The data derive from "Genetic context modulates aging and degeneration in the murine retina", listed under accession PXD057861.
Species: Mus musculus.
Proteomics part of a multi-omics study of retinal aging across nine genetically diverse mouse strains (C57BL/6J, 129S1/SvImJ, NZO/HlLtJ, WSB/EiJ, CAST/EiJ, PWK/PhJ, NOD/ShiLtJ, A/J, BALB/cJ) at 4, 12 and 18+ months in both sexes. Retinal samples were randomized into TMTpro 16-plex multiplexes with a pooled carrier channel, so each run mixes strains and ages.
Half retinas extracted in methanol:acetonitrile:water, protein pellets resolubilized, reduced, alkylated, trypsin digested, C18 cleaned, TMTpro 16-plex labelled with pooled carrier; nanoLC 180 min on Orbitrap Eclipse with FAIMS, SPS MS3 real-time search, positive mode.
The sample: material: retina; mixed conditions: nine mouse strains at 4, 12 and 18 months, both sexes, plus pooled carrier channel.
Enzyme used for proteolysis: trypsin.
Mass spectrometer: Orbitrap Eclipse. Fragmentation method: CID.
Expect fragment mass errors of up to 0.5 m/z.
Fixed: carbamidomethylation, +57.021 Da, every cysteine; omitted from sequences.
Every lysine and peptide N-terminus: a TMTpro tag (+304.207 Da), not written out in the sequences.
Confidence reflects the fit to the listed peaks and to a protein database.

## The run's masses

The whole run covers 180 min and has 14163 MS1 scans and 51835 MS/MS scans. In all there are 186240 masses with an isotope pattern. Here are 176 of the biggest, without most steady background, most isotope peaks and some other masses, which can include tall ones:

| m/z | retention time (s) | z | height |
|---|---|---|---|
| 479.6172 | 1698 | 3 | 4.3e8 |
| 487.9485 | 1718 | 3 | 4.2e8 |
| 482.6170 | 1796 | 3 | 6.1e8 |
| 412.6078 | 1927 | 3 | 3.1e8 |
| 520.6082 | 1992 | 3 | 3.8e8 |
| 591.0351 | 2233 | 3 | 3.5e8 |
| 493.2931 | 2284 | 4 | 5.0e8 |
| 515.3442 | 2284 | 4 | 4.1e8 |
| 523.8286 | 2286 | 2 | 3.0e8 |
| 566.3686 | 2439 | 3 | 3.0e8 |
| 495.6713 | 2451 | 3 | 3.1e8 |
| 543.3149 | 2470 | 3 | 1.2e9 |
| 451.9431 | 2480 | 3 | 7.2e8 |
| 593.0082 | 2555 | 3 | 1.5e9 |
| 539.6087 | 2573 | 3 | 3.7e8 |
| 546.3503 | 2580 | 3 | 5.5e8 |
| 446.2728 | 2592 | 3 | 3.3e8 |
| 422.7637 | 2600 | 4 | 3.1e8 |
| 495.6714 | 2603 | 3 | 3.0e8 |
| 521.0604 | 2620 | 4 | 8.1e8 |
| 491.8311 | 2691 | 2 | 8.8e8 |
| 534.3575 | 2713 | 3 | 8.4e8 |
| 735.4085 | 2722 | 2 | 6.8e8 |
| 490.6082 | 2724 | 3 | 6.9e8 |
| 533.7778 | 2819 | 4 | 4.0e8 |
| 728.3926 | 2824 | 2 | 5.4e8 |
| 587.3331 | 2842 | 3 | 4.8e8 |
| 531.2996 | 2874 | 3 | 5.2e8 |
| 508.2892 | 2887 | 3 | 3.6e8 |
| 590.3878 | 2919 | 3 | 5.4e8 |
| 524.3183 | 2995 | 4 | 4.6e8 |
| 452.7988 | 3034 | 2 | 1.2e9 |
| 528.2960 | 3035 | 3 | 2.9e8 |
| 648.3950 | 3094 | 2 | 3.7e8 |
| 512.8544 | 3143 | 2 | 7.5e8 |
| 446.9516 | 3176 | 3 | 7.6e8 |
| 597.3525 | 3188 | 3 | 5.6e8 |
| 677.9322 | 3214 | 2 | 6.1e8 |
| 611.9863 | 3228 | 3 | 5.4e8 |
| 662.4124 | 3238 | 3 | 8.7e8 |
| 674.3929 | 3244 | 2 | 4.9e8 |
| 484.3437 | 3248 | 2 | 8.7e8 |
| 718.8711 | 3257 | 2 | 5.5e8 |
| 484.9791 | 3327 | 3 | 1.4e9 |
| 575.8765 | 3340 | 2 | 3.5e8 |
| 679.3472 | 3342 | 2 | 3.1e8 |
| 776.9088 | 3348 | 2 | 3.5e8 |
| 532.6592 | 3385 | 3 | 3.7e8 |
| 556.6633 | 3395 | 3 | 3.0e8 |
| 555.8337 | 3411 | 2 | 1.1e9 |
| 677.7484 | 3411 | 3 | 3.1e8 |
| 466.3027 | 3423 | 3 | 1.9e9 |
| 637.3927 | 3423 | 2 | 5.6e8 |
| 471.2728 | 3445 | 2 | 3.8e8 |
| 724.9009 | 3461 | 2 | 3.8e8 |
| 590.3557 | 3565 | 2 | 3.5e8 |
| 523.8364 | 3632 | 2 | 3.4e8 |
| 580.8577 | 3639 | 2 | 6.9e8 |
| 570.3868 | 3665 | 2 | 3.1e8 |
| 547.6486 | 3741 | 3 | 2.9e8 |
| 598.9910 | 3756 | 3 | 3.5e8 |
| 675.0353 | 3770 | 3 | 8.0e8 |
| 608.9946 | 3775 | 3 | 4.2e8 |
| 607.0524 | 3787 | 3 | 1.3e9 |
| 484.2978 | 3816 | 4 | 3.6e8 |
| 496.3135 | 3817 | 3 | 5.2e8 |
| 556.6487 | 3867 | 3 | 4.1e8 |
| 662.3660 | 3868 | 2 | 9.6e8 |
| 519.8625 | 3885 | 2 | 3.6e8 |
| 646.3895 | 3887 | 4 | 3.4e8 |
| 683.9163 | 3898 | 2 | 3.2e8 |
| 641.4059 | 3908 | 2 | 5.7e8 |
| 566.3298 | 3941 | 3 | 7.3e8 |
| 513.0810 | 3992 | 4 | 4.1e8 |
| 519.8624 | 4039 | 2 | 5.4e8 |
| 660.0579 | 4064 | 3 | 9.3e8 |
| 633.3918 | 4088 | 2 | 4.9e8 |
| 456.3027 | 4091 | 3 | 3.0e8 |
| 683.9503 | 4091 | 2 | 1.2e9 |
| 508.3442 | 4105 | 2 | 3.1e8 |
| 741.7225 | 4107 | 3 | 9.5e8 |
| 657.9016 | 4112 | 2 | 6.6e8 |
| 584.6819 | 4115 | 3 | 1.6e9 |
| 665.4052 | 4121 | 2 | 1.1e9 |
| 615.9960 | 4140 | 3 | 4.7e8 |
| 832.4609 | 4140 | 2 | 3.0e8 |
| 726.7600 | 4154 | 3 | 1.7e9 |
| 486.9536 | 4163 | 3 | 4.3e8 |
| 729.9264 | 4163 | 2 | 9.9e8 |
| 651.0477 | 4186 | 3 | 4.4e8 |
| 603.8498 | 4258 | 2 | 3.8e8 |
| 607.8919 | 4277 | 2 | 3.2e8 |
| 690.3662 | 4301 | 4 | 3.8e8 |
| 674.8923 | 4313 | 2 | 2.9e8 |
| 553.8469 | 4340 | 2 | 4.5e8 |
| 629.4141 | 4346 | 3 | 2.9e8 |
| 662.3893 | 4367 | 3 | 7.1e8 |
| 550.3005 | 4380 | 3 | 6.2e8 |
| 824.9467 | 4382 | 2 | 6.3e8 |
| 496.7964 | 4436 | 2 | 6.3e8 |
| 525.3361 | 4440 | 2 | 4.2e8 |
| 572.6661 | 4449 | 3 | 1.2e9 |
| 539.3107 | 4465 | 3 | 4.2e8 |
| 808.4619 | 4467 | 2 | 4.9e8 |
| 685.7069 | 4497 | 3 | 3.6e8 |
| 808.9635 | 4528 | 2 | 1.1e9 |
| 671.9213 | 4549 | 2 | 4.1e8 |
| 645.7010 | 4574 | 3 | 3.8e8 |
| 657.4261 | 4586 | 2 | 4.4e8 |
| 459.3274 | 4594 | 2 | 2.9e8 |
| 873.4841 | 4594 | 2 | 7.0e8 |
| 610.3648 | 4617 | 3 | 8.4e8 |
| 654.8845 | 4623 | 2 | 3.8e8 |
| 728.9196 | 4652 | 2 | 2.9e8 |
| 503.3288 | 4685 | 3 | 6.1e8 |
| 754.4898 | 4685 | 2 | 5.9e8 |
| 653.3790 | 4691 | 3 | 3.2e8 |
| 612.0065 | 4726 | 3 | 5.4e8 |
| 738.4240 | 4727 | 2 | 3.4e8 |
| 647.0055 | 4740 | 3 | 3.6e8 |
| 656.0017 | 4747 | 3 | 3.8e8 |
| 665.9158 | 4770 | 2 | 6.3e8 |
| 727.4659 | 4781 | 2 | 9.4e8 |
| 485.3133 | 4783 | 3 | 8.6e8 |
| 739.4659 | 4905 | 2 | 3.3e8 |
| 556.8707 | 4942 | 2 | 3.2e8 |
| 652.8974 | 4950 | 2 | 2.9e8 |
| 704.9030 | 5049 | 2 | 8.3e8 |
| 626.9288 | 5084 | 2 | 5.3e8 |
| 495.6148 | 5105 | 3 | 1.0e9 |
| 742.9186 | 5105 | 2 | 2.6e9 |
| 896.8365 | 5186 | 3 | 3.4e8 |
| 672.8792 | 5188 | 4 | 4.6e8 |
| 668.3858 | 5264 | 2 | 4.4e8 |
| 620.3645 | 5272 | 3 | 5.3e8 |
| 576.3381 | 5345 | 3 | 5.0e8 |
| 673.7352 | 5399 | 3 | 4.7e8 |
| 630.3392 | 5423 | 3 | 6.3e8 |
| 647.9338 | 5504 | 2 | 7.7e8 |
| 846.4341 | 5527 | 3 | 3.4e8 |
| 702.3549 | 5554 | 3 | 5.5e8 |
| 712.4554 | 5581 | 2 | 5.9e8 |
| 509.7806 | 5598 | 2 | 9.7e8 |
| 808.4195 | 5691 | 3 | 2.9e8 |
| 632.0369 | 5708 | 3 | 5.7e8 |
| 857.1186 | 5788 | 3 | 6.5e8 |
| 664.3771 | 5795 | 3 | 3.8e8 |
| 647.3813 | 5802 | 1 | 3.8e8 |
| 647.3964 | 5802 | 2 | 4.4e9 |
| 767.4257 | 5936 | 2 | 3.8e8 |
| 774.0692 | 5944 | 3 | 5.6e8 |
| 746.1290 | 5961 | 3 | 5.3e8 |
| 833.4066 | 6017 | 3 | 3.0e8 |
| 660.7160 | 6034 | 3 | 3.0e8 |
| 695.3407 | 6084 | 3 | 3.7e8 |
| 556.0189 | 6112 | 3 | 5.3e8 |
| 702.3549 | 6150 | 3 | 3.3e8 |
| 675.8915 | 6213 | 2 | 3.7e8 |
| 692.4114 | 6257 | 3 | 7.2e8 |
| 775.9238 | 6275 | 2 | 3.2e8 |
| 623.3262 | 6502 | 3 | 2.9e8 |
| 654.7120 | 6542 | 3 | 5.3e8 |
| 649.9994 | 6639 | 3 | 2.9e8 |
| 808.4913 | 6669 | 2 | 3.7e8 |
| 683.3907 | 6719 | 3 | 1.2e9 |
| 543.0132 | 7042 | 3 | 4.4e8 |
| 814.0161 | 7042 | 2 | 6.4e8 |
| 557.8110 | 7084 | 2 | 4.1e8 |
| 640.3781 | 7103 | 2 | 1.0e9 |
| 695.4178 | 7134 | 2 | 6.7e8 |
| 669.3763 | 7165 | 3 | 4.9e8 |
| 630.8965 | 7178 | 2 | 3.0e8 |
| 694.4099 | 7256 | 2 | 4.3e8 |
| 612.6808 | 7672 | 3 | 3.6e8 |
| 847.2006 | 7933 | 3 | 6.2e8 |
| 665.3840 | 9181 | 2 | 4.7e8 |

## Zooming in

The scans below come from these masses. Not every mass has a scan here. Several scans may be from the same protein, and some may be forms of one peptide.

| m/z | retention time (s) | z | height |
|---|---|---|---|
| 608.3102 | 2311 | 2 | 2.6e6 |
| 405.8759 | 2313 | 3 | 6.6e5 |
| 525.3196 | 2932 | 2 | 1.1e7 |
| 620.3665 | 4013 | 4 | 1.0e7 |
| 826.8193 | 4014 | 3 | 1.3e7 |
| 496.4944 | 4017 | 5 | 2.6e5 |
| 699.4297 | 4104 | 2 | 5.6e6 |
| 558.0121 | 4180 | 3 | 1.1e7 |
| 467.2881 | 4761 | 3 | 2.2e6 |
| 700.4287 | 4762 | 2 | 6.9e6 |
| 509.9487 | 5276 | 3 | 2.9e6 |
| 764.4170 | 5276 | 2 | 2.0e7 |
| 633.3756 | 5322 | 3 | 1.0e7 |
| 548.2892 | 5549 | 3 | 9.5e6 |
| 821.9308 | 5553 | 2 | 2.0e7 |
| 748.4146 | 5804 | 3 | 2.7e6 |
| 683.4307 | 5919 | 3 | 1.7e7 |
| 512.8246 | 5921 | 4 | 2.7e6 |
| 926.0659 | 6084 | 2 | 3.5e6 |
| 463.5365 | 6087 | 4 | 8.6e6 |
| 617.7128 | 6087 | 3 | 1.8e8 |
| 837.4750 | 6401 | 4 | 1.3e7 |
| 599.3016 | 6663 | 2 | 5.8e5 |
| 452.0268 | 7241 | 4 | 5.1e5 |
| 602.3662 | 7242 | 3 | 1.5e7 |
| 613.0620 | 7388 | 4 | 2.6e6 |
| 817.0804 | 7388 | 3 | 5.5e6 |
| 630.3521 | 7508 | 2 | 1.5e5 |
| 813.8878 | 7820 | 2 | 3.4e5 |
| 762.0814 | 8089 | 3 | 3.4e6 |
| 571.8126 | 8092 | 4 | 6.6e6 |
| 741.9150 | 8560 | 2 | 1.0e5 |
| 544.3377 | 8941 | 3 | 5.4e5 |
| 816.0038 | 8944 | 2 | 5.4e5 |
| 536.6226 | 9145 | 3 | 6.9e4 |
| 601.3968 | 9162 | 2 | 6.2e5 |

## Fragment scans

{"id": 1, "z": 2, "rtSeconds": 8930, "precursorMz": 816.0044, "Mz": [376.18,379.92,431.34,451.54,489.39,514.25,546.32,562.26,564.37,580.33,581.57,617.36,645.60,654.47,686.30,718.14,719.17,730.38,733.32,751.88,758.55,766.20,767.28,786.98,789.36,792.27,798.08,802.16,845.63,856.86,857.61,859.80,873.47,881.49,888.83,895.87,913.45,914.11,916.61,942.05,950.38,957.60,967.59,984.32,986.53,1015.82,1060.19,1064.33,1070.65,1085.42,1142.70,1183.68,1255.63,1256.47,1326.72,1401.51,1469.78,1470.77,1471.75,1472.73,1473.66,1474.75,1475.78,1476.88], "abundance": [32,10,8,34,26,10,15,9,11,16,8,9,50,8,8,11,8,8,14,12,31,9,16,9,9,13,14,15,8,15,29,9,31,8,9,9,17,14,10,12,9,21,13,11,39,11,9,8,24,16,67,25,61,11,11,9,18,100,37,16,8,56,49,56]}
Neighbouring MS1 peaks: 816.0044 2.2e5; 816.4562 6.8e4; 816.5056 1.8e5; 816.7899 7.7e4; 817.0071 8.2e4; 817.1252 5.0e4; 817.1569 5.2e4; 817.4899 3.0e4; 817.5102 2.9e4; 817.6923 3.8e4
Sequence: ALGVLAQLIWSR
Probability correct: 0.99
Not ruled out: n/a
From: Citrate synthase, mitochondrial (Cs, Q9CZU6)
Peak annotations: y7 at 873.47 | y8 at 986.53 | y9 at 1085.42 | y10 at 1142.70 | y11 at 1255.63 | b1 at 376.18 | b2 at 489.39 | b3 at 546.32 | b4 at 645.60 | b5 at 758.55 | b7 at 957.60 | b8 at 1070.65 | b9 at 1183.68 | y3-NH3 at 431.34 | a4 at 617.36 | a5 at 730.38 | y11 13C at 1256.47

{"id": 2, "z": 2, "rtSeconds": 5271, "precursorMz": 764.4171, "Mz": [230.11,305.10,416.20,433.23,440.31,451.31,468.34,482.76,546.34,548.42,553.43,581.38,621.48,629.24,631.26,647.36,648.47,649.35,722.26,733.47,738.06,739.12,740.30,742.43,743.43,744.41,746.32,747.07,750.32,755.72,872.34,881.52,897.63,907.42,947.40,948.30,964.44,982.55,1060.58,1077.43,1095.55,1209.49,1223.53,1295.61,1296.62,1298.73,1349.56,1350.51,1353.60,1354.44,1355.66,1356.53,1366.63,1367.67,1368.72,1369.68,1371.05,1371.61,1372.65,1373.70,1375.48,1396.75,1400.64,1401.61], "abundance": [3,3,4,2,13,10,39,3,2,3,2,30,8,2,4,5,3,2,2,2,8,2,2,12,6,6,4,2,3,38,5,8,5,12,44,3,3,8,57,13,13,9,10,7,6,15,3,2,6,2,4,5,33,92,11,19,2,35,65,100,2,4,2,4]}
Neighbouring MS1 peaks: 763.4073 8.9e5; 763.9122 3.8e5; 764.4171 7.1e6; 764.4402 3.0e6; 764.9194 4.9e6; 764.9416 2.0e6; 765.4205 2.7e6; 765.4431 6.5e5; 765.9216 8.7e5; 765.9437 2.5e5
Sequence: YIWNTLNSGR
Probability correct: 0.99
Not ruled out: n/a
From: Citrate synthase, mitochondrial (Cs, Q9CZU6)
Peak annotations: y4 at 433.23 | y5 at 546.34 | y6 at 647.36 | y8 at 947.40 | y9 at 1060.58 | b1 at 468.34 | b2 at 581.38 | b4 at 881.52 | b5 at 982.55 | b6 at 1095.55 | b7 at 1209.49 | b9 at 1353.60 | y4-NH3 at 416.20 | y7-NH3 at 744.41 | b5-H2O at 964.44 | a1 at 440.31 | a2 at 553.43 | parent-H2O++ at 755.72 | y8 13C at 948.30 | b9 13C at 1354.44

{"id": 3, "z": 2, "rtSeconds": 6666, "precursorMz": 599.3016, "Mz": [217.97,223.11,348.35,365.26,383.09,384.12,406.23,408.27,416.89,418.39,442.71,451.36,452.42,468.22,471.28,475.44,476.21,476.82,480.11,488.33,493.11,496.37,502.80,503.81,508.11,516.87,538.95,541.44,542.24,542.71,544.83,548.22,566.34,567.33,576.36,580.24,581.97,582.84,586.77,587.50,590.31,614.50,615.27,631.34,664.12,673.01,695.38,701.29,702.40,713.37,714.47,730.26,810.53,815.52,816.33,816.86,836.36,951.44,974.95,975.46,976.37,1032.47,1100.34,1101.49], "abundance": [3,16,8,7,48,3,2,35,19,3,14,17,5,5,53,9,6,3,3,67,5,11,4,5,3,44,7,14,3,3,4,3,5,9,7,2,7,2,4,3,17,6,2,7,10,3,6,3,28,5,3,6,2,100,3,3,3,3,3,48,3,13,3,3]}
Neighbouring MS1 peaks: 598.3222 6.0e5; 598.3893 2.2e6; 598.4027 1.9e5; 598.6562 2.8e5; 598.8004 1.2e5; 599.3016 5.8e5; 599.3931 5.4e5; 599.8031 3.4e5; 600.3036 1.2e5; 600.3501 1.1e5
Sequence: YYALCGF
Probability correct: 0.99
Not ruled out: n/a
From: Solute carrier family 25 member 3 (Slc25a3, Q8VEM8)
Peak annotations: y2 at 223.11 | y3 at 383.09 | y4 at 496.37 | y5 at 567.33 | y6 at 730.26 | b1 at 468.22 | b2 at 631.34 | b3 at 702.40 | b4 at 815.52 | b5 at 975.46 | b6 at 1032.47 | parent-H2O++ at 590.31 | y3 13C at 384.12 | b4 13C at 816.33 | b5 13C at 976.37

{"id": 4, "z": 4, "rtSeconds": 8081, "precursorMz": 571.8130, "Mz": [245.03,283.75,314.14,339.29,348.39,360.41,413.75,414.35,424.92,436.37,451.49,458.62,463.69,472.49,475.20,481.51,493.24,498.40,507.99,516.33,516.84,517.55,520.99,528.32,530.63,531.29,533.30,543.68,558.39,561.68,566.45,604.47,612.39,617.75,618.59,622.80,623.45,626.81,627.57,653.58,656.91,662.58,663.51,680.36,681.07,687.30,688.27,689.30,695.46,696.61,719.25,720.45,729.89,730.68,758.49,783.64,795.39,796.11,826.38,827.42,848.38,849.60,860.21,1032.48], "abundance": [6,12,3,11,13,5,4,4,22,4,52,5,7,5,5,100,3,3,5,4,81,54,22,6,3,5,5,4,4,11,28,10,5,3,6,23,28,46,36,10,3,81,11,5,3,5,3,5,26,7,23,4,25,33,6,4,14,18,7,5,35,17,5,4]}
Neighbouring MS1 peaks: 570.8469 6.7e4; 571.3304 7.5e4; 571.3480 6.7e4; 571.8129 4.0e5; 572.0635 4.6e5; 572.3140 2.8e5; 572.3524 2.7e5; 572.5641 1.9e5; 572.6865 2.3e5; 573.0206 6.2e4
Sequence: DLADELALVDVMEDK
Probability correct: 0.99
Not ruled out: n/a
From: L-lactate dehydrogenase A chain (Ldha, P06151)
Peak annotations: y1 at 451.49 | y2 at 566.45 | y2++ at 283.75 | y3 at 695.46 | y3++ at 348.39 | y4 at 826.38 | y6++ at 520.99 | y8++ at 626.81 | y9++ at 662.58 | y10++ at 719.25 | y11++ at 783.64 | b2 at 533.30 | b3 at 604.47 | b5 at 848.38 | b5++ at 424.92 | b6++ at 481.51 | b7 at 1032.48 | b7++ at 516.84 | b9++ at 622.80 | b11++ at 729.89 | b12++ at 795.39 | b13++ at 860.21 | y9-H2O++ at 653.58 | y3 13C at 696.61

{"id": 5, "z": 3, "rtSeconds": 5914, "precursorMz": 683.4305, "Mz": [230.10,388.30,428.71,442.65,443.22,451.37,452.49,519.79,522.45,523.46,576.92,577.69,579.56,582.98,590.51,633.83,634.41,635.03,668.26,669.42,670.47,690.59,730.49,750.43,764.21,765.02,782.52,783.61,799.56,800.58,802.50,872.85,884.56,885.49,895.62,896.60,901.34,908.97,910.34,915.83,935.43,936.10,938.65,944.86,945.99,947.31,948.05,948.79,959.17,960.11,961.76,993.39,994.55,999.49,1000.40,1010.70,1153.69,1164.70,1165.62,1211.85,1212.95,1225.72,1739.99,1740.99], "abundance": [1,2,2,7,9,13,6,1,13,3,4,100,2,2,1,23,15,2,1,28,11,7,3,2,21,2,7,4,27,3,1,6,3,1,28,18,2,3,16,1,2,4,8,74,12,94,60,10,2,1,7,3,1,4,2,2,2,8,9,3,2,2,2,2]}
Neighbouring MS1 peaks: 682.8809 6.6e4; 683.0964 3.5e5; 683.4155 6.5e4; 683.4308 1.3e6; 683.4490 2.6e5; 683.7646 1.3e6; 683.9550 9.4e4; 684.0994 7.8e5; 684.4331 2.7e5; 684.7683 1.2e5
Sequence: FKPGDLIFAK
Probability correct: 0.99
Not ruled out: n/a
From: PC4 and SFRS1-interacting protein (Psip1, Q99JF8)
Peak annotations: y1 at 451.37 | y2 at 522.45 | y3 at 669.42 | y4 at 782.52 | y5 at 895.62 | y8 at 1164.70 | y8++ at 582.98 | b2 at 884.56 | b2++ at 443.22 | b5 at 1153.69 | b5++ at 577.69 | b6++ at 633.83 | b7++ at 690.59 | b8++ at 764.21 | y2 13C at 523.46 | y3 13C at 670.47 | y4 13C at 783.61 | b2 13C at 885.49 | y5 13C at 896.60

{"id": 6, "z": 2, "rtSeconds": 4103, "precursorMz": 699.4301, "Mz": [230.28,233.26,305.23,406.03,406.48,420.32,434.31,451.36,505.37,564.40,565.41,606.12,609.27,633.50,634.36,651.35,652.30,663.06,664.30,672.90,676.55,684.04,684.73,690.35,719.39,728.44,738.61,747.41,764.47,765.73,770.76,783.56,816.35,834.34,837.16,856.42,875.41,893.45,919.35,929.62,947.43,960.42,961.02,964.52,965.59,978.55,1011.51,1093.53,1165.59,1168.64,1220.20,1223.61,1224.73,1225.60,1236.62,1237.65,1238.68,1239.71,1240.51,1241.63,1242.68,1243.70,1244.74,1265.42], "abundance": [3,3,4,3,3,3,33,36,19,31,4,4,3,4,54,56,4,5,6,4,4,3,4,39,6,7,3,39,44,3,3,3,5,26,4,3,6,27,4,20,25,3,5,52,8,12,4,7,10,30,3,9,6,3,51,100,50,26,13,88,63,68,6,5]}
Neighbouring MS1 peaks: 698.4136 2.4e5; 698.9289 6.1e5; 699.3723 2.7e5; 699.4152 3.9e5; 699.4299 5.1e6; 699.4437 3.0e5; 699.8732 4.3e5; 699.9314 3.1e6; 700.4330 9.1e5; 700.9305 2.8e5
Sequence: EAEISLK
Probability correct: 0.99
Not ruled out: n/a
From: PC4 and SFRS1-interacting protein (Psip1, Q99JF8)
Peak annotations: y1 at 451.36 | y2 at 564.40 | y3 at 651.35 | y4 at 764.47 | y5 at 893.45 | y6 at 964.52 | b1 at 434.31 | b2 at 505.37 | b3 at 634.36 | b4 at 747.41 | b5 at 834.34 | b6 at 947.43 | y3-H2O at 633.50 | y5-H2O at 875.41 | b5-H2O at 816.35 | b6-H2O at 929.62 | a4 at 719.39 | parent-H2O++ at 690.35 | y2 13C at 565.41 | y3 13C at 652.30 | y6 13C at 965.59

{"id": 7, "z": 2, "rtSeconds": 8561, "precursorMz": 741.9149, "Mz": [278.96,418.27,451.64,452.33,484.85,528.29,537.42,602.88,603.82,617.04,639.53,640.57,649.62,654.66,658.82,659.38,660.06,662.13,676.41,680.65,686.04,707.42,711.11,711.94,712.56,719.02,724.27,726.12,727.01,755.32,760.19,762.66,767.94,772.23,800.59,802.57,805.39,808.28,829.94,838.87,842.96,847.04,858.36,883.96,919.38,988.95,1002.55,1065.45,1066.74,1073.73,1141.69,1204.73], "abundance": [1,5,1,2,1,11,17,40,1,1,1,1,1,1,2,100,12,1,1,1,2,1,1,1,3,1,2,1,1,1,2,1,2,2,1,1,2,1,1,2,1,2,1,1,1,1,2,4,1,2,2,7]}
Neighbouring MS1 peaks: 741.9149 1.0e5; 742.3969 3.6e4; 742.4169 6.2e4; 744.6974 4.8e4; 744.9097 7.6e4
Sequence: LPGISETAMIF
Probability correct: 0.80
Not ruled out: n/a
From: Succinate dehydrogenase [ubiquinone] flavoprotein subunit, mitochondrial (Sdha, Q8K2B3), if the peptide is right
Peak annotations: y10 at 1065.45 | b1 at 418.27 | b8 at 1073.73 | b9 at 1204.73

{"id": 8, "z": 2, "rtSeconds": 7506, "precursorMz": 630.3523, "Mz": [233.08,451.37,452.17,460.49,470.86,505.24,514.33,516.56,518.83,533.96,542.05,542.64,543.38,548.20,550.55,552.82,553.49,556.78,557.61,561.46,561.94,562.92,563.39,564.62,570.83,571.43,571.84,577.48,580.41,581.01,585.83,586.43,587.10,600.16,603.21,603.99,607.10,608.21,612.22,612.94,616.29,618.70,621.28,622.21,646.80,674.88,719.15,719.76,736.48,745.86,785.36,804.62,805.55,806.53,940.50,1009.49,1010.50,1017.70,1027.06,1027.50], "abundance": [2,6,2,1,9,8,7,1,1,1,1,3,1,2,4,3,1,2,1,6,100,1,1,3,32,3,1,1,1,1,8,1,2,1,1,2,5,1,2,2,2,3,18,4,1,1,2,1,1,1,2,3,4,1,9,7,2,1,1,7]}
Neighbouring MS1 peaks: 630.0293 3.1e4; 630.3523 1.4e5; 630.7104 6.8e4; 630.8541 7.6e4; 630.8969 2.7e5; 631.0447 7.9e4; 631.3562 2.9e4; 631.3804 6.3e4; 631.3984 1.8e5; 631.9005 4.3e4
Sequence: GIFNGFSIT
Probability correct: 0.85
Not ruled out: n/a
From: Solute carrier family 25 member 3 (Slc25a3, Q8VEM8)
Peak annotations: y7 at 785.36 | b6 at 940.50 | b7 at 1027.50 | b7-H2O at 1009.49

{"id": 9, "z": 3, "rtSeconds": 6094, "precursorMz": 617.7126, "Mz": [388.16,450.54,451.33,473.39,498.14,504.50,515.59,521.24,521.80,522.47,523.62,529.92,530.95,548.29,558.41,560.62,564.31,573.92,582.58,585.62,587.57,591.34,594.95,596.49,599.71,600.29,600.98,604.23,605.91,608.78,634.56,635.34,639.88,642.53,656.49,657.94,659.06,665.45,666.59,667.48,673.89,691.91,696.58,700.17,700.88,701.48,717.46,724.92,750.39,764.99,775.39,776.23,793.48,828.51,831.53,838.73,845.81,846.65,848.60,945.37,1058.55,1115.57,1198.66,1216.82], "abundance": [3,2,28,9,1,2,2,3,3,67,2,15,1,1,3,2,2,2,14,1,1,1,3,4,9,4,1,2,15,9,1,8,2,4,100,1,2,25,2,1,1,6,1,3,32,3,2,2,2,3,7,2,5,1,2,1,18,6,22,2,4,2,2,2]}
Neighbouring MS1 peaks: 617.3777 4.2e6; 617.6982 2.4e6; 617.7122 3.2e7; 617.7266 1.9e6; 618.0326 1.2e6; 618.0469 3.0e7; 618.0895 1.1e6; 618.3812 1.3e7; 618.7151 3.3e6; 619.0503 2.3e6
Sequence: ADLINNLGTIAK
Probability correct: 0.99
Not ruled out: n/a
From: Heat shock protein HSP 90-alpha (Hsp90aa1, P07901) (or a close relative)
Peak annotations: y1 at 451.33 | y2 at 522.47 | y3 at 635.34 | y5 at 793.48 | b3 at 604.23 | b4 at 717.46 | b6 at 945.37 | b6++ at 473.39 | b7 at 1058.55 | b7++ at 529.92 | b8 at 1115.57 | b8++ at 558.41 | b9++ at 608.78 | b10++ at 665.45 | b11++ at 700.88 | y5-H2O at 775.39 | b9-H2O++ at 599.71 | b10-H2O++ at 656.49 | b11-H2O++ at 691.91 | y2 13C at 523.62 | y5-H2O 13C at 776.23

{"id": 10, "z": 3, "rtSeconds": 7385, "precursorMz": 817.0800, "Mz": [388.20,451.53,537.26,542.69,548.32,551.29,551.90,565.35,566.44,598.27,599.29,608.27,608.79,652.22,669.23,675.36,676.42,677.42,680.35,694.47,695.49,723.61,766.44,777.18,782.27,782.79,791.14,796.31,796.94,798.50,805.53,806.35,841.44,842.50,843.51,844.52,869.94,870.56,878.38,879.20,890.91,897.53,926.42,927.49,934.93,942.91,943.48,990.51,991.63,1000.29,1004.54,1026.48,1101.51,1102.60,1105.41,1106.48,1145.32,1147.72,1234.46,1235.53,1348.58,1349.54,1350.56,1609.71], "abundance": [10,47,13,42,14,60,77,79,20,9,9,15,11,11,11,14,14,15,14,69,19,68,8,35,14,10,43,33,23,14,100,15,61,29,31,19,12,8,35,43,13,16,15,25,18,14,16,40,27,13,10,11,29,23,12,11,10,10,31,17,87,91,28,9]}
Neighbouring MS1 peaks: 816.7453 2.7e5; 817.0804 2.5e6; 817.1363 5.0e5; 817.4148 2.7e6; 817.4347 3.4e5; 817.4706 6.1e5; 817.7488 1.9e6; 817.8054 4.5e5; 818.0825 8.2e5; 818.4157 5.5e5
Sequence: IDFYFDENPYFENK
Probability correct: 0.99
Not ruled out: n/a
From: Protein SET (Set, Q9EQU5)
Peak annotations: y1 at 451.53 | y2 at 565.35 | y3 at 694.47 | y4 at 841.44 | y5 at 1004.54 | y6 at 1101.51 | y6++ at 551.29 | y7++ at 608.27 | b3 at 680.35 | b4 at 843.51 | b5 at 990.51 | b6 at 1105.41 | b7 at 1234.46 | b8 at 1348.58 | b9++ at 723.61 | b11++ at 878.38 | b12++ at 942.91 | b13++ at 1000.29 | y2-NH3 at 548.32 | y3-NH3 at 677.42 | y2 13C at 566.44 | y3 13C at 695.49 | y4 13C at 842.50 | b4 13C at 844.52 | b5 13C at 991.63 | y6 13C at 1102.60 | b7 13C at 1235.53 | b8 13C at 1349.54

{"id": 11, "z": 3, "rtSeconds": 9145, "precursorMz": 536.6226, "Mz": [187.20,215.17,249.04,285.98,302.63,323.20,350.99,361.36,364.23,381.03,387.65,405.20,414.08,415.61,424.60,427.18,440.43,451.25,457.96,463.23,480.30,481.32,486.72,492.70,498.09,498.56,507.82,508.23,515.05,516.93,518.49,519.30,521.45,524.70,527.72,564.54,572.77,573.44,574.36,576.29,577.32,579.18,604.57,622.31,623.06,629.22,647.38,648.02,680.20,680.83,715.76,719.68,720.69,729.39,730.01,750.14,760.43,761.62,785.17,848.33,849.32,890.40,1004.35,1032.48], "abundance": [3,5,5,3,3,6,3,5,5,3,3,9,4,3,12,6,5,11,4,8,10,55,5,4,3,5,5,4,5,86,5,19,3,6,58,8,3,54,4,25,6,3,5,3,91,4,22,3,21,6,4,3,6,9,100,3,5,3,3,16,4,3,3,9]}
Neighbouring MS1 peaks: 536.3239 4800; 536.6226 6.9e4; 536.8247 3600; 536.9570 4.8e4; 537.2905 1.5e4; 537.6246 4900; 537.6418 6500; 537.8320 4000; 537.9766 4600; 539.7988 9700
Relative to scan 4, this peptide measures about 676.38 Da lighter. Shared peaks include scan 4's b5, b6++, b7, b7++, b9++ and b11++.
Sequence: DLADELALVDVM
Probability correct: 0.90
Not ruled out: n/a
From: L-lactate dehydrogenase A chain (Ldha, P06151)
Peak annotations: y2 at 249.04 | y3 at 364.23 | y4 at 463.23 | y5 at 576.29 | y6 at 647.38 | y7 at 760.43 | y9 at 1004.35 | b5 at 848.33 | b6++ at 481.32 | b7 at 1032.48 | b7++ at 516.93 | b8++ at 573.44 | b9++ at 623.06 | b10++ at 680.20 | b11++ at 730.01 | y5 13C at 577.32 | b5 13C at 849.32

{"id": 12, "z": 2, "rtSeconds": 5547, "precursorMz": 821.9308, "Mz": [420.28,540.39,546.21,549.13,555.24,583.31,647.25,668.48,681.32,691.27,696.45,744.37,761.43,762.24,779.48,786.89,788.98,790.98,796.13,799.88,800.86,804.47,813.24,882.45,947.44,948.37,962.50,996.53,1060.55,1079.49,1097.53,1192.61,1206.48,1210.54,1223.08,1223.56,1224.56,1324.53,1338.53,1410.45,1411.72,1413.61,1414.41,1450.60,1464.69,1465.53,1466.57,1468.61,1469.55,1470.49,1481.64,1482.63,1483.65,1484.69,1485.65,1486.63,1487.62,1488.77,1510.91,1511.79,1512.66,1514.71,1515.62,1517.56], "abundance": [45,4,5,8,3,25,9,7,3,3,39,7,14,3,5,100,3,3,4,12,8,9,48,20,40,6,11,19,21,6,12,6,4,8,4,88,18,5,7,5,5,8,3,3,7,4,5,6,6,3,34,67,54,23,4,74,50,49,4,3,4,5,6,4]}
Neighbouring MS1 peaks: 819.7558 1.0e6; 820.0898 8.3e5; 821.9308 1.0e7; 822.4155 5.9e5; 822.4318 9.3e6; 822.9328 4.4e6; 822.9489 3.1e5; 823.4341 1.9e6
Against scan 2, this peptide measures about 115.03 Da heavier. Recurring here: that scan's y5, y6, y8 and y9. Shifted by that mass: that scan's b1 to 583.31 (b2 here), b2 to 696.45 (b3 here), b4 to 996.53 (b5 here), b5 to 1097.53 (b6 here), b6 to 1210.54 (b7 here).
Sequence: DYIWNTLNSGR
Probability correct: 0.99
Not ruled out: n/a
From: Citrate synthase, mitochondrial (Cs, Q9CZU6)
Peak annotations: y5 at 546.21 | y6 at 647.25 | y7 at 761.43 | y8 at 947.44 | y9 at 1060.55 | y10 at 1223.56 | b1 at 420.28 | b2 at 583.31 | b3 at 696.45 | b4 at 882.45 | b5 at 996.53 | b6 at 1097.53 | b7 at 1210.54 | b9 at 1411.72 | b10 at 1468.61 | y7-NH3 at 744.37 | y10-NH3 at 1206.48 | b6-H2O at 1079.49 | b7-H2O at 1192.61 | a2 at 555.24 | a3 at 668.48 | parent-H2O++ at 813.24 | y7 13C at 762.24 | y8 13C at 948.37 | y10 13C at 1224.56 | b10 13C at 1469.55

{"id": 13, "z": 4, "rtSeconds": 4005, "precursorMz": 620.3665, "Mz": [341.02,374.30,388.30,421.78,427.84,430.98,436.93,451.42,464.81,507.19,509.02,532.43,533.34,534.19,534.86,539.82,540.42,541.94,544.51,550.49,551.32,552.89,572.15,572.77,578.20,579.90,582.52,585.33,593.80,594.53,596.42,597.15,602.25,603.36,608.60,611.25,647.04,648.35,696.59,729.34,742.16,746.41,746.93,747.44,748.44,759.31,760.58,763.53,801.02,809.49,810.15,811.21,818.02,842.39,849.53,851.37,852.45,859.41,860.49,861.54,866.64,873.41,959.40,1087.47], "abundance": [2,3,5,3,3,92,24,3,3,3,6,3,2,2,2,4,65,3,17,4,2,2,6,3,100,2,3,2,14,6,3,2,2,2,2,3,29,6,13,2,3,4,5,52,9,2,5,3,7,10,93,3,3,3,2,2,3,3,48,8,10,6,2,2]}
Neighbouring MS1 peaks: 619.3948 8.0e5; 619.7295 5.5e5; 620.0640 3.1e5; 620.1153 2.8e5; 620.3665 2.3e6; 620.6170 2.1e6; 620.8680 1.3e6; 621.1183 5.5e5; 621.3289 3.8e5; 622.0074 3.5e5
Sequence: VDEVPDGAVKPPTNK
Probability correct: 0.99
Not ruled out: n/a
From: PC4 and SFRS1-interacting protein (Psip1, Q99JF8)
Peak annotations: y1 at 451.42 | y4 at 763.53 | y5 at 860.49 | y5++ at 430.98 | y6++ at 647.04 | y7++ at 696.59 | y9++ at 760.58 | y10++ at 818.02 | y11++ at 866.64 | y11+++ at 578.20 | b4 at 747.44 | b6 at 959.40 | b8 at 1087.47 | b8++ at 544.51 | b9++ at 593.80 | b10++ at 810.15 | b4 13C at 748.44 | y5 13C at 861.54

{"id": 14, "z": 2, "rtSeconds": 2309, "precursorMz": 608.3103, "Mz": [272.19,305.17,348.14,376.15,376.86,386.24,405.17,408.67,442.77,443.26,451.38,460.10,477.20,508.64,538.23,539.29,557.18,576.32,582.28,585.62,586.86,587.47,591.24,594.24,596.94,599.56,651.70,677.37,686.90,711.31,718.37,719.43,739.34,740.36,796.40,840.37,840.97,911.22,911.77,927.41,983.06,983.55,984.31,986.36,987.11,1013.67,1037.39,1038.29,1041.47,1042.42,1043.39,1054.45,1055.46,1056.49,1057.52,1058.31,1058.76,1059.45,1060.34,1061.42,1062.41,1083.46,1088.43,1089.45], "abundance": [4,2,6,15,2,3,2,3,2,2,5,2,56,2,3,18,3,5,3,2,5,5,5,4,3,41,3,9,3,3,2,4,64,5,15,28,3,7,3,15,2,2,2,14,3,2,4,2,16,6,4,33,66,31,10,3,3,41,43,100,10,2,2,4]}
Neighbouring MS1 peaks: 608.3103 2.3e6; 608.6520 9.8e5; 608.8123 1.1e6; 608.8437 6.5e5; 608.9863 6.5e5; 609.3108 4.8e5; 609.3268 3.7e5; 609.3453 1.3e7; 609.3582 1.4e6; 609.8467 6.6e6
Sequence: AYAEGMNR
Probability correct: 0.99
Not ruled out: n/a
From: Citrate synthase, mitochondrial (Cs, Q9CZU6)
Peak annotations: y4 at 477.20 | y6 at 677.37 | y7 at 840.37 | b1 at 376.15 | b2 at 539.29 | b4 at 739.34 | b5 at 796.40 | b6 at 927.41 | b7 at 1041.47 | y2-NH3 at 272.19 | y4-NH3 at 460.10 | a1 at 348.14 | a3 at 582.28 | parent-H2O++ at 599.56 | b4 13C at 740.36 | b7 13C at 1042.42

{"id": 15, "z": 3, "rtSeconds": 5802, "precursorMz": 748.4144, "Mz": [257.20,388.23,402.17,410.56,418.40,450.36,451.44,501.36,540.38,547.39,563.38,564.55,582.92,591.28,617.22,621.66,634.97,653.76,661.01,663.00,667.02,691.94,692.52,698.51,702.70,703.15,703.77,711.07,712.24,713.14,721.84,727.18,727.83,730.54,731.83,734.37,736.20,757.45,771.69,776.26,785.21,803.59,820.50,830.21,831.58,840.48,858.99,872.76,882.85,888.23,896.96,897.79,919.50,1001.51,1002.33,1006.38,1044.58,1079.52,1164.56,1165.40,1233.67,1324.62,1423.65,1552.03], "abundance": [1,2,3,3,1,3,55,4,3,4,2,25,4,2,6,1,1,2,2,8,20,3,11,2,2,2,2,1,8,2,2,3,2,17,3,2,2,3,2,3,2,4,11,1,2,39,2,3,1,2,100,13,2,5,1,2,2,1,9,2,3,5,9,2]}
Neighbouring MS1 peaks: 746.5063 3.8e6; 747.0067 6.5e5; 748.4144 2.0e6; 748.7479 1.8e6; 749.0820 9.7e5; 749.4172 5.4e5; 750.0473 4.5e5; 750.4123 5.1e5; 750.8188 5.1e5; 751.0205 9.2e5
Sequence: IEPIDEYCVQQLK
Probability correct: 0.99
Not ruled out: n/a
From: Heat shock protein HSP 90-alpha (Hsp90aa1, P07901)
Peak annotations: y1 at 451.44 | y2 at 564.55 | y3 at 692.52 | y4 at 820.50 | y6++ at 540.38 | b4 at 757.45 | b6 at 1001.51 | b6++ at 501.36 | b7 at 1164.56 | b7++ at 582.92 | b8 at 1324.62 | b8++ at 663.00 | b9 at 1423.65 | b9++ at 712.24 | b11++ at 840.48 | b12++ at 896.96 | b8-H2O++ at 653.76 | b6 13C at 1002.33 | b7 13C at 1165.40

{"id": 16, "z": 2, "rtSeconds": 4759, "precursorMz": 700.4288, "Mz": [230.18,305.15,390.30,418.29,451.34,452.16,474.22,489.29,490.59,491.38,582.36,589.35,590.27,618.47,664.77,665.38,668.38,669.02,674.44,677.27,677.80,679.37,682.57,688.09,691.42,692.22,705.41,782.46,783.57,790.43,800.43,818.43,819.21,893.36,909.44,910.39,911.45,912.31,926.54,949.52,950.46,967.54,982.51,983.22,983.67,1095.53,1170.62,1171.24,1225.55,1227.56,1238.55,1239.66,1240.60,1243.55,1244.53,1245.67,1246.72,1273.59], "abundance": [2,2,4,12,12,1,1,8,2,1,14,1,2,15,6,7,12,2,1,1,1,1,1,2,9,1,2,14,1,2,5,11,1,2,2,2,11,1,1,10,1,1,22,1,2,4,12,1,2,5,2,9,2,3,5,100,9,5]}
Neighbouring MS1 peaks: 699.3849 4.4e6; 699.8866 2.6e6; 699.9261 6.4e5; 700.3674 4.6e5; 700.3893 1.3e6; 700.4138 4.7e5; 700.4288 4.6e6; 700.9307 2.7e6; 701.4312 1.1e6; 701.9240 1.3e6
Sequence: LAESIMK
Probability correct: 0.99
Not ruled out: n/a
From: L-lactate dehydrogenase A chain (Ldha, P06151)
Peak annotations: y1 at 451.34 | y2 at 582.36 | y4 at 782.46 | y5 at 911.45 | y6 at 982.51 | b1 at 418.29 | b2 at 489.29 | b3 at 618.47 | b4 at 705.41 | b5 at 818.43 | b6 at 949.52 | y5-H2O at 893.36 | b5-H2O at 800.43 | a1 at 390.30 | parent-H2O++ at 691.42 | y1 13C at 452.16 | y4 13C at 783.57 | y5 13C at 912.31 | b6 13C at 950.46

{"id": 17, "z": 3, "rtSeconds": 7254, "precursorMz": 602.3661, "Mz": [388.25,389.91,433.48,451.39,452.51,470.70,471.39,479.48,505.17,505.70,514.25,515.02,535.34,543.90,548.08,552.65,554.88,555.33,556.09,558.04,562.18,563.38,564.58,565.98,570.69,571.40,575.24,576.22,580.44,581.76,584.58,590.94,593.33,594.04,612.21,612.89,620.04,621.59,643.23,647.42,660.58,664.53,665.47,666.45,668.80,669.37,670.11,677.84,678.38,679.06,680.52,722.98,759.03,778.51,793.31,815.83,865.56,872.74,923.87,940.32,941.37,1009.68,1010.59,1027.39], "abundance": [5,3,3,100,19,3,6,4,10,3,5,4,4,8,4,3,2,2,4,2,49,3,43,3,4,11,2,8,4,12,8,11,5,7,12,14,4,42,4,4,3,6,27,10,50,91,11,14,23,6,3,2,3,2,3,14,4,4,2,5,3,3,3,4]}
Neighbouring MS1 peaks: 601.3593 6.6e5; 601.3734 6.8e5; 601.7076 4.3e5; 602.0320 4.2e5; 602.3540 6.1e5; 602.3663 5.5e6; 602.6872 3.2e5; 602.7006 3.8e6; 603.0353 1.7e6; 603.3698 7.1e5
Sequence: GIFNGFSITLK
Probability correct: 0.99
Not ruled out: n/a
From: Solute carrier family 25 member 3 (Slc25a3, Q8VEM8)
Peak annotations: y1 at 451.39 | y2 at 564.58 | y3 at 665.47 | y4 at 778.51 | y5 at 865.56 | b9++ at 621.59 | b10++ at 678.38 | b8-H2O++ at 562.18 | b10-H2O++ at 668.80 | y1 13C at 452.51 | y3 13C at 666.45

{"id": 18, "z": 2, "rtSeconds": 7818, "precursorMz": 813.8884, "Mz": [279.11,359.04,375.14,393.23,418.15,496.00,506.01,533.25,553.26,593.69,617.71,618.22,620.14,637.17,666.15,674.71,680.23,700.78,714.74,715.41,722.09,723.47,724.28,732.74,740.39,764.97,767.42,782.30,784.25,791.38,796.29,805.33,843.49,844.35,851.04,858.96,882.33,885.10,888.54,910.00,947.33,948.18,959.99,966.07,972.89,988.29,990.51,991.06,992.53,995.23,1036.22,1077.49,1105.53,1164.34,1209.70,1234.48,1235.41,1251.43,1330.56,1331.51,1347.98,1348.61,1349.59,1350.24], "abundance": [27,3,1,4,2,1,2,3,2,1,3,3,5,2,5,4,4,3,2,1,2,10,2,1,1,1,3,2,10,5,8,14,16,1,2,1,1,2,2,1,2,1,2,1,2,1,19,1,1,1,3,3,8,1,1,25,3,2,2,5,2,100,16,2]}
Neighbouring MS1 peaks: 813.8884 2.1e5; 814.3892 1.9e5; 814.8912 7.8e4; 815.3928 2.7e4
Compared with scan 10, this peptide measures about 822.46 Da lighter. Recurring here: scan 10's b3, b4, b5, b6, b7 and b8. Moved by the same mass: scan 10's y6 to 279.11 (y2 here).
Sequence: IDFYFDENPY
Probability correct: 0.99
Not ruled out: n/a
From: Protein SET (Set, Q9EQU5)
Peak annotations: y2 at 279.11 | y3 at 393.23 | y5 at 637.17 | y6 at 784.25 | b2 at 533.25 | b3 at 680.23 | b4 at 843.49 | b5 at 990.51 | b6 at 1105.53 | b7 at 1234.48 | b8 at 1348.61 | y5-NH3 at 620.14 | b8-NH3 at 1331.51 | b4 13C at 844.35 | b7 13C at 1235.41 | b8 13C at 1349.59

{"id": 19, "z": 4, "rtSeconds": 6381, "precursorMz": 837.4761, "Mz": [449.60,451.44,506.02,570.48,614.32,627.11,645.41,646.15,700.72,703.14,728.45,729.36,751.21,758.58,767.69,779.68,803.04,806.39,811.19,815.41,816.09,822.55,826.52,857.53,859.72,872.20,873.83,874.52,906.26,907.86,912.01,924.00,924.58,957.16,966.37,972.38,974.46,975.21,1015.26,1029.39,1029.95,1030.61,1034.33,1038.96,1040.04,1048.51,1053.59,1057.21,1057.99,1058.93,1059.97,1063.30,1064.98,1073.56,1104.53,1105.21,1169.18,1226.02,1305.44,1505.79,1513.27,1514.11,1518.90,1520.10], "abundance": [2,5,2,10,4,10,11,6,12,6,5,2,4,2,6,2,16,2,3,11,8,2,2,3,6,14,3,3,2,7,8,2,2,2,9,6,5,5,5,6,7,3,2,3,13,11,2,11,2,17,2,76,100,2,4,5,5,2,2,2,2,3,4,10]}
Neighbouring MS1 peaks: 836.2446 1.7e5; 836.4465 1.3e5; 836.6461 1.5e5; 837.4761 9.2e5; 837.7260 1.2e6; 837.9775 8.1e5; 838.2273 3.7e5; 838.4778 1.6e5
Sequence: KCLELFTELAEDKENYK
Probability correct: 0.99
Not ruled out: n/a
From: Heat shock protein HSP 90-alpha (Hsp90aa1, P07901)
Peak annotations: y1 at 451.44 | y2 at 614.32 | y3 at 728.45 | y4 at 857.53 | y5++ at 645.41 | y6++ at 703.14 | y8++ at 803.04 | y9++ at 859.72 | y11++ at 974.46 | y12++ at 1048.51 | y13++ at 1104.53 | y14++ at 1169.18 | b4++ at 570.48 | b5++ at 627.11 | b6++ at 700.72 | b8++ at 815.41 | b9++ at 872.20 | b10++ at 907.86 | b11++ at 972.38 | b15+++ at 912.01 | b16+++ at 966.37 | y3 13C at 729.36

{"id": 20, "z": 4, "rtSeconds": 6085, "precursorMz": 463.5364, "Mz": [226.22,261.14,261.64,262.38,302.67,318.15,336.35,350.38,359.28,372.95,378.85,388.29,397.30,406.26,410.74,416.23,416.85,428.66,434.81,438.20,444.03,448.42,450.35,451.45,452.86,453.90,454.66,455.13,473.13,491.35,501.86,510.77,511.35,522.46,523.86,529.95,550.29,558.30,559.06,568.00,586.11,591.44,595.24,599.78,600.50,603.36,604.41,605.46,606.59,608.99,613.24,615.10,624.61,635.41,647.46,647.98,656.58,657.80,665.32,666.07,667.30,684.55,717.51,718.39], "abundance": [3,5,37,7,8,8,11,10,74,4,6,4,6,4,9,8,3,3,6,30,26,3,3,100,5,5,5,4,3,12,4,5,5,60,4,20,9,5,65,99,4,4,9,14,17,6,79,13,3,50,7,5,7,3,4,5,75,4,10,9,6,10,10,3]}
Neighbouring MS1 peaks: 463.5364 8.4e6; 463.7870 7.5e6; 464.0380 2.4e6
Same neutral mass as scan 9, at another charge and at about the same time. Recurring here: that scan's b3, b4, b7++, b9++, b10++, y1, y2 and y3.
Sequence: ADLINNLGTIAK
Probability correct: 0.99
Not ruled out: n/a
From: Heat shock protein HSP 90-alpha (Hsp90aa1, P07901) (or a close relative)
Peak annotations: y1 at 451.45 | y2 at 522.46 | y3 at 635.41 | y6++ at 453.90 | y8++ at 568.00 | b2 at 491.35 | b3 at 604.41 | b4 at 717.51 | b7++ at 529.95 | b9++ at 608.99 | b10++ at 665.32 | b10-H2O++ at 656.58 | b3 13C at 605.46 | b4 13C at 718.39

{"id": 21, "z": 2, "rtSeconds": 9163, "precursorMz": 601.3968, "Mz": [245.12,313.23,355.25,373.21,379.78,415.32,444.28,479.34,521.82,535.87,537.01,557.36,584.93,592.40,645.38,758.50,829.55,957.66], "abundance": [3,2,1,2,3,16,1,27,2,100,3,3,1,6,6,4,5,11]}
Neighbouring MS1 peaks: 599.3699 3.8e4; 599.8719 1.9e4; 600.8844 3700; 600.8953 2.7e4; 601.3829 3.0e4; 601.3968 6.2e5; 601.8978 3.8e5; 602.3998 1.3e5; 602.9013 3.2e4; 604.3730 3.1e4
Relative to scan 1, the neutral mass is about 429.22 Da lighter. Shared peaks include scan 1's b4, b5 and b7. Moved by the same mass: scan 1's y7 to 444.28 (y4 here), y8 to 557.36 (y5 here).
Sequence: ALGVLAQLI
Probability correct: 0.99
Not ruled out: n/a
From: Citrate synthase, mitochondrial (Cs, Q9CZU6)
Peak annotations: y2 at 245.12 | y3 at 373.21 | y4 at 444.28 | y5 at 557.36 | b4 at 645.38 | b5 at 758.50 | b6 at 829.55 | b7 at 957.66 | y3-H2O at 355.25 | parent-H2O++ at 592.40

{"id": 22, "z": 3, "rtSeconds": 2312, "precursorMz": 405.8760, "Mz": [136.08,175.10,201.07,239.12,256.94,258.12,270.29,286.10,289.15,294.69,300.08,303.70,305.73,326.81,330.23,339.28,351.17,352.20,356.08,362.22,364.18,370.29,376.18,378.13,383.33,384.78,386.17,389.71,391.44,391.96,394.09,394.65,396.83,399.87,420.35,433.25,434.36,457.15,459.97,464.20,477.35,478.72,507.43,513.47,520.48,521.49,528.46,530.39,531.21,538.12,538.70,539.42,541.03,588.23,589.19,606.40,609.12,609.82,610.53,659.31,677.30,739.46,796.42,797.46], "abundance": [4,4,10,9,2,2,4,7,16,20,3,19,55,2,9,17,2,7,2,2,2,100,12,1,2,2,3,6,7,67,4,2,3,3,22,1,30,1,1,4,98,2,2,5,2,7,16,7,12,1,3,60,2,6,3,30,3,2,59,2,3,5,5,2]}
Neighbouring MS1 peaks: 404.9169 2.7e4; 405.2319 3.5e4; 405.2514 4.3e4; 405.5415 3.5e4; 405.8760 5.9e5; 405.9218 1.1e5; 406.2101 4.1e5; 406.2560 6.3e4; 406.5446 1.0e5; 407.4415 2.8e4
The same neutral mass as scan 14, in a different charge state and at about the same time. Recurring here: that scan's b2, b4, b5 and y4.
Sequence: AYAEGMNR
Probability correct: 0.99
Not ruled out: n/a
From: Citrate synthase, mitochondrial (Cs, Q9CZU6)
Peak annotations: y2 at 289.15 | y3 at 420.35 | y4 at 477.35 | y4++ at 239.12 | y5 at 606.40 | y5++ at 303.70 | y6++ at 339.28 | b2 at 539.42 | b3 at 610.53 | b4 at 739.46 | b4++ at 370.29 | b5 at 796.42 | y5-H2O++ at 294.69 | y6-H2O++ at 330.23 | b5 13C at 797.46

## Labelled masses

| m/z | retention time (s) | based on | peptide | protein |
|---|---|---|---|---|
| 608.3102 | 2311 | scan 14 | AYAEGMNR | Cs |
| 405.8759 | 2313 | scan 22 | AYAEGMNR | Cs |
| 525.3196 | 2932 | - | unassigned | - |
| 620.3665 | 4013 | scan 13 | VDEVPDGAVKPPTNK | Psip1 |
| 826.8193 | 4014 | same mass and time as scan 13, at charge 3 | VDEVPDGAVKPPTNK | Psip1 |
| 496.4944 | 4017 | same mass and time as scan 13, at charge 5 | VDEVPDGAVKPPTNK | Psip1 |
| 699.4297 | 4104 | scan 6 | EAEISLK | Psip1 |
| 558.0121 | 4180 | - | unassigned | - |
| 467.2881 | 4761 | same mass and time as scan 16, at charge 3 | LAESIMK | Ldha |
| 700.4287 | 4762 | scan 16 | LAESIMK | Ldha |
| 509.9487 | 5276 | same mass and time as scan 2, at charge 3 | YIWNTLNSGR | Cs |
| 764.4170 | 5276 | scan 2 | YIWNTLNSGR | Cs |
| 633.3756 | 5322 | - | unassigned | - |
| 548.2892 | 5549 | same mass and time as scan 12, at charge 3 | DYIWNTLNSGR | Cs |
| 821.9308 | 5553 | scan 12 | DYIWNTLNSGR | Cs |
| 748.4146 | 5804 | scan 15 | IEPIDEYCVQQLK | Hsp90aa1 |
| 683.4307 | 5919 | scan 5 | FKPGDLIFAK | Psip1 |
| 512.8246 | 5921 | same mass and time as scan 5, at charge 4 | FKPGDLIFAK | Psip1 |
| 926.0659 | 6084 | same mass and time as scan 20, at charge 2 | ADLINNLGTIAK | Hsp90aa1 (or a close relative) |
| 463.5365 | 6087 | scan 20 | ADLINNLGTIAK | Hsp90aa1 (or a close relative) |
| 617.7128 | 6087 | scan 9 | ADLINNLGTIAK | Hsp90aa1 (or a close relative) |
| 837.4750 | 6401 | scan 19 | KCLELFTELAEDKENYK | Hsp90aa1 |
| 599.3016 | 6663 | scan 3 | YYALCGF | Slc25a3 |
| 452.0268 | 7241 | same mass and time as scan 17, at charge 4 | GIFNGFSITLK | Slc25a3 |
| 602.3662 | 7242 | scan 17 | GIFNGFSITLK | Slc25a3 |
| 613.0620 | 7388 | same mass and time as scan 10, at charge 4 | IDFYFDENPYFENK | Set |
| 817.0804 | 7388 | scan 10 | IDFYFDENPYFENK | Set |
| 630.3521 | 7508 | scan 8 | GIFNGFSIT | Slc25a3 |
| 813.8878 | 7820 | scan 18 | IDFYFDENPY | Set |
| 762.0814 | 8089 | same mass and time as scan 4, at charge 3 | DLADELALVDVMEDK | Ldha |
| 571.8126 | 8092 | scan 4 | DLADELALVDVMEDK | Ldha |
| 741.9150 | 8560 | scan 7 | LPGISETAMIF (uncertain) | Sdha, if the peptide is right |
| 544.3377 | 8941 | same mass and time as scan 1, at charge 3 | ALGVLAQLIWSR | Cs |
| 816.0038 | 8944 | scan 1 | ALGVLAQLIWSR | Cs |
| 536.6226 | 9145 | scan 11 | DLADELALVDVM | Ldha |
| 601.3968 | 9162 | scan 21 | ALGVLAQLI | Cs |

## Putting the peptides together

- Scans 1, 2, 12, 14, 21 and 22: 5 peptides of Citrate synthase, mitochondrial (Cs, Q9CZU6). These scans cover residues 184-191, 330-340 and 429-440 of its 464 residues.
- Scans 3, 8 and 17: 3 peptides of Solute carrier family 25 member 3 (Slc25a3, Q8VEM8). These scans cover residues 59-65 and 97-107 of its 357 residues.
- Scans 4, 11 and 16: 3 peptides of L-lactate dehydrogenase A chain (Ldha, P06151). These scans cover residues 43-57 and 259-265 of its 332 residues.
- Scans 5, 6 and 13: 3 peptides of PC4 and SFRS1-interacting protein (Psip1, Q99JF8). These scans cover residues 5-14, 25-39 and 516-522 of its 528 residues.
- Scans 9, 15, 19 and 20: 3 peptides of Heat shock protein HSP 90-alpha (Hsp90aa1, P07901). These scans cover residues 101-112, 420-436 and 523-535 of its 733 residues. 1 of the peptides could also come from a close relative.
- Scans 10 and 18: 2 peptides of Protein SET (Set, Q9EQU5). These scans cover residues 136-149 of its 289 residues.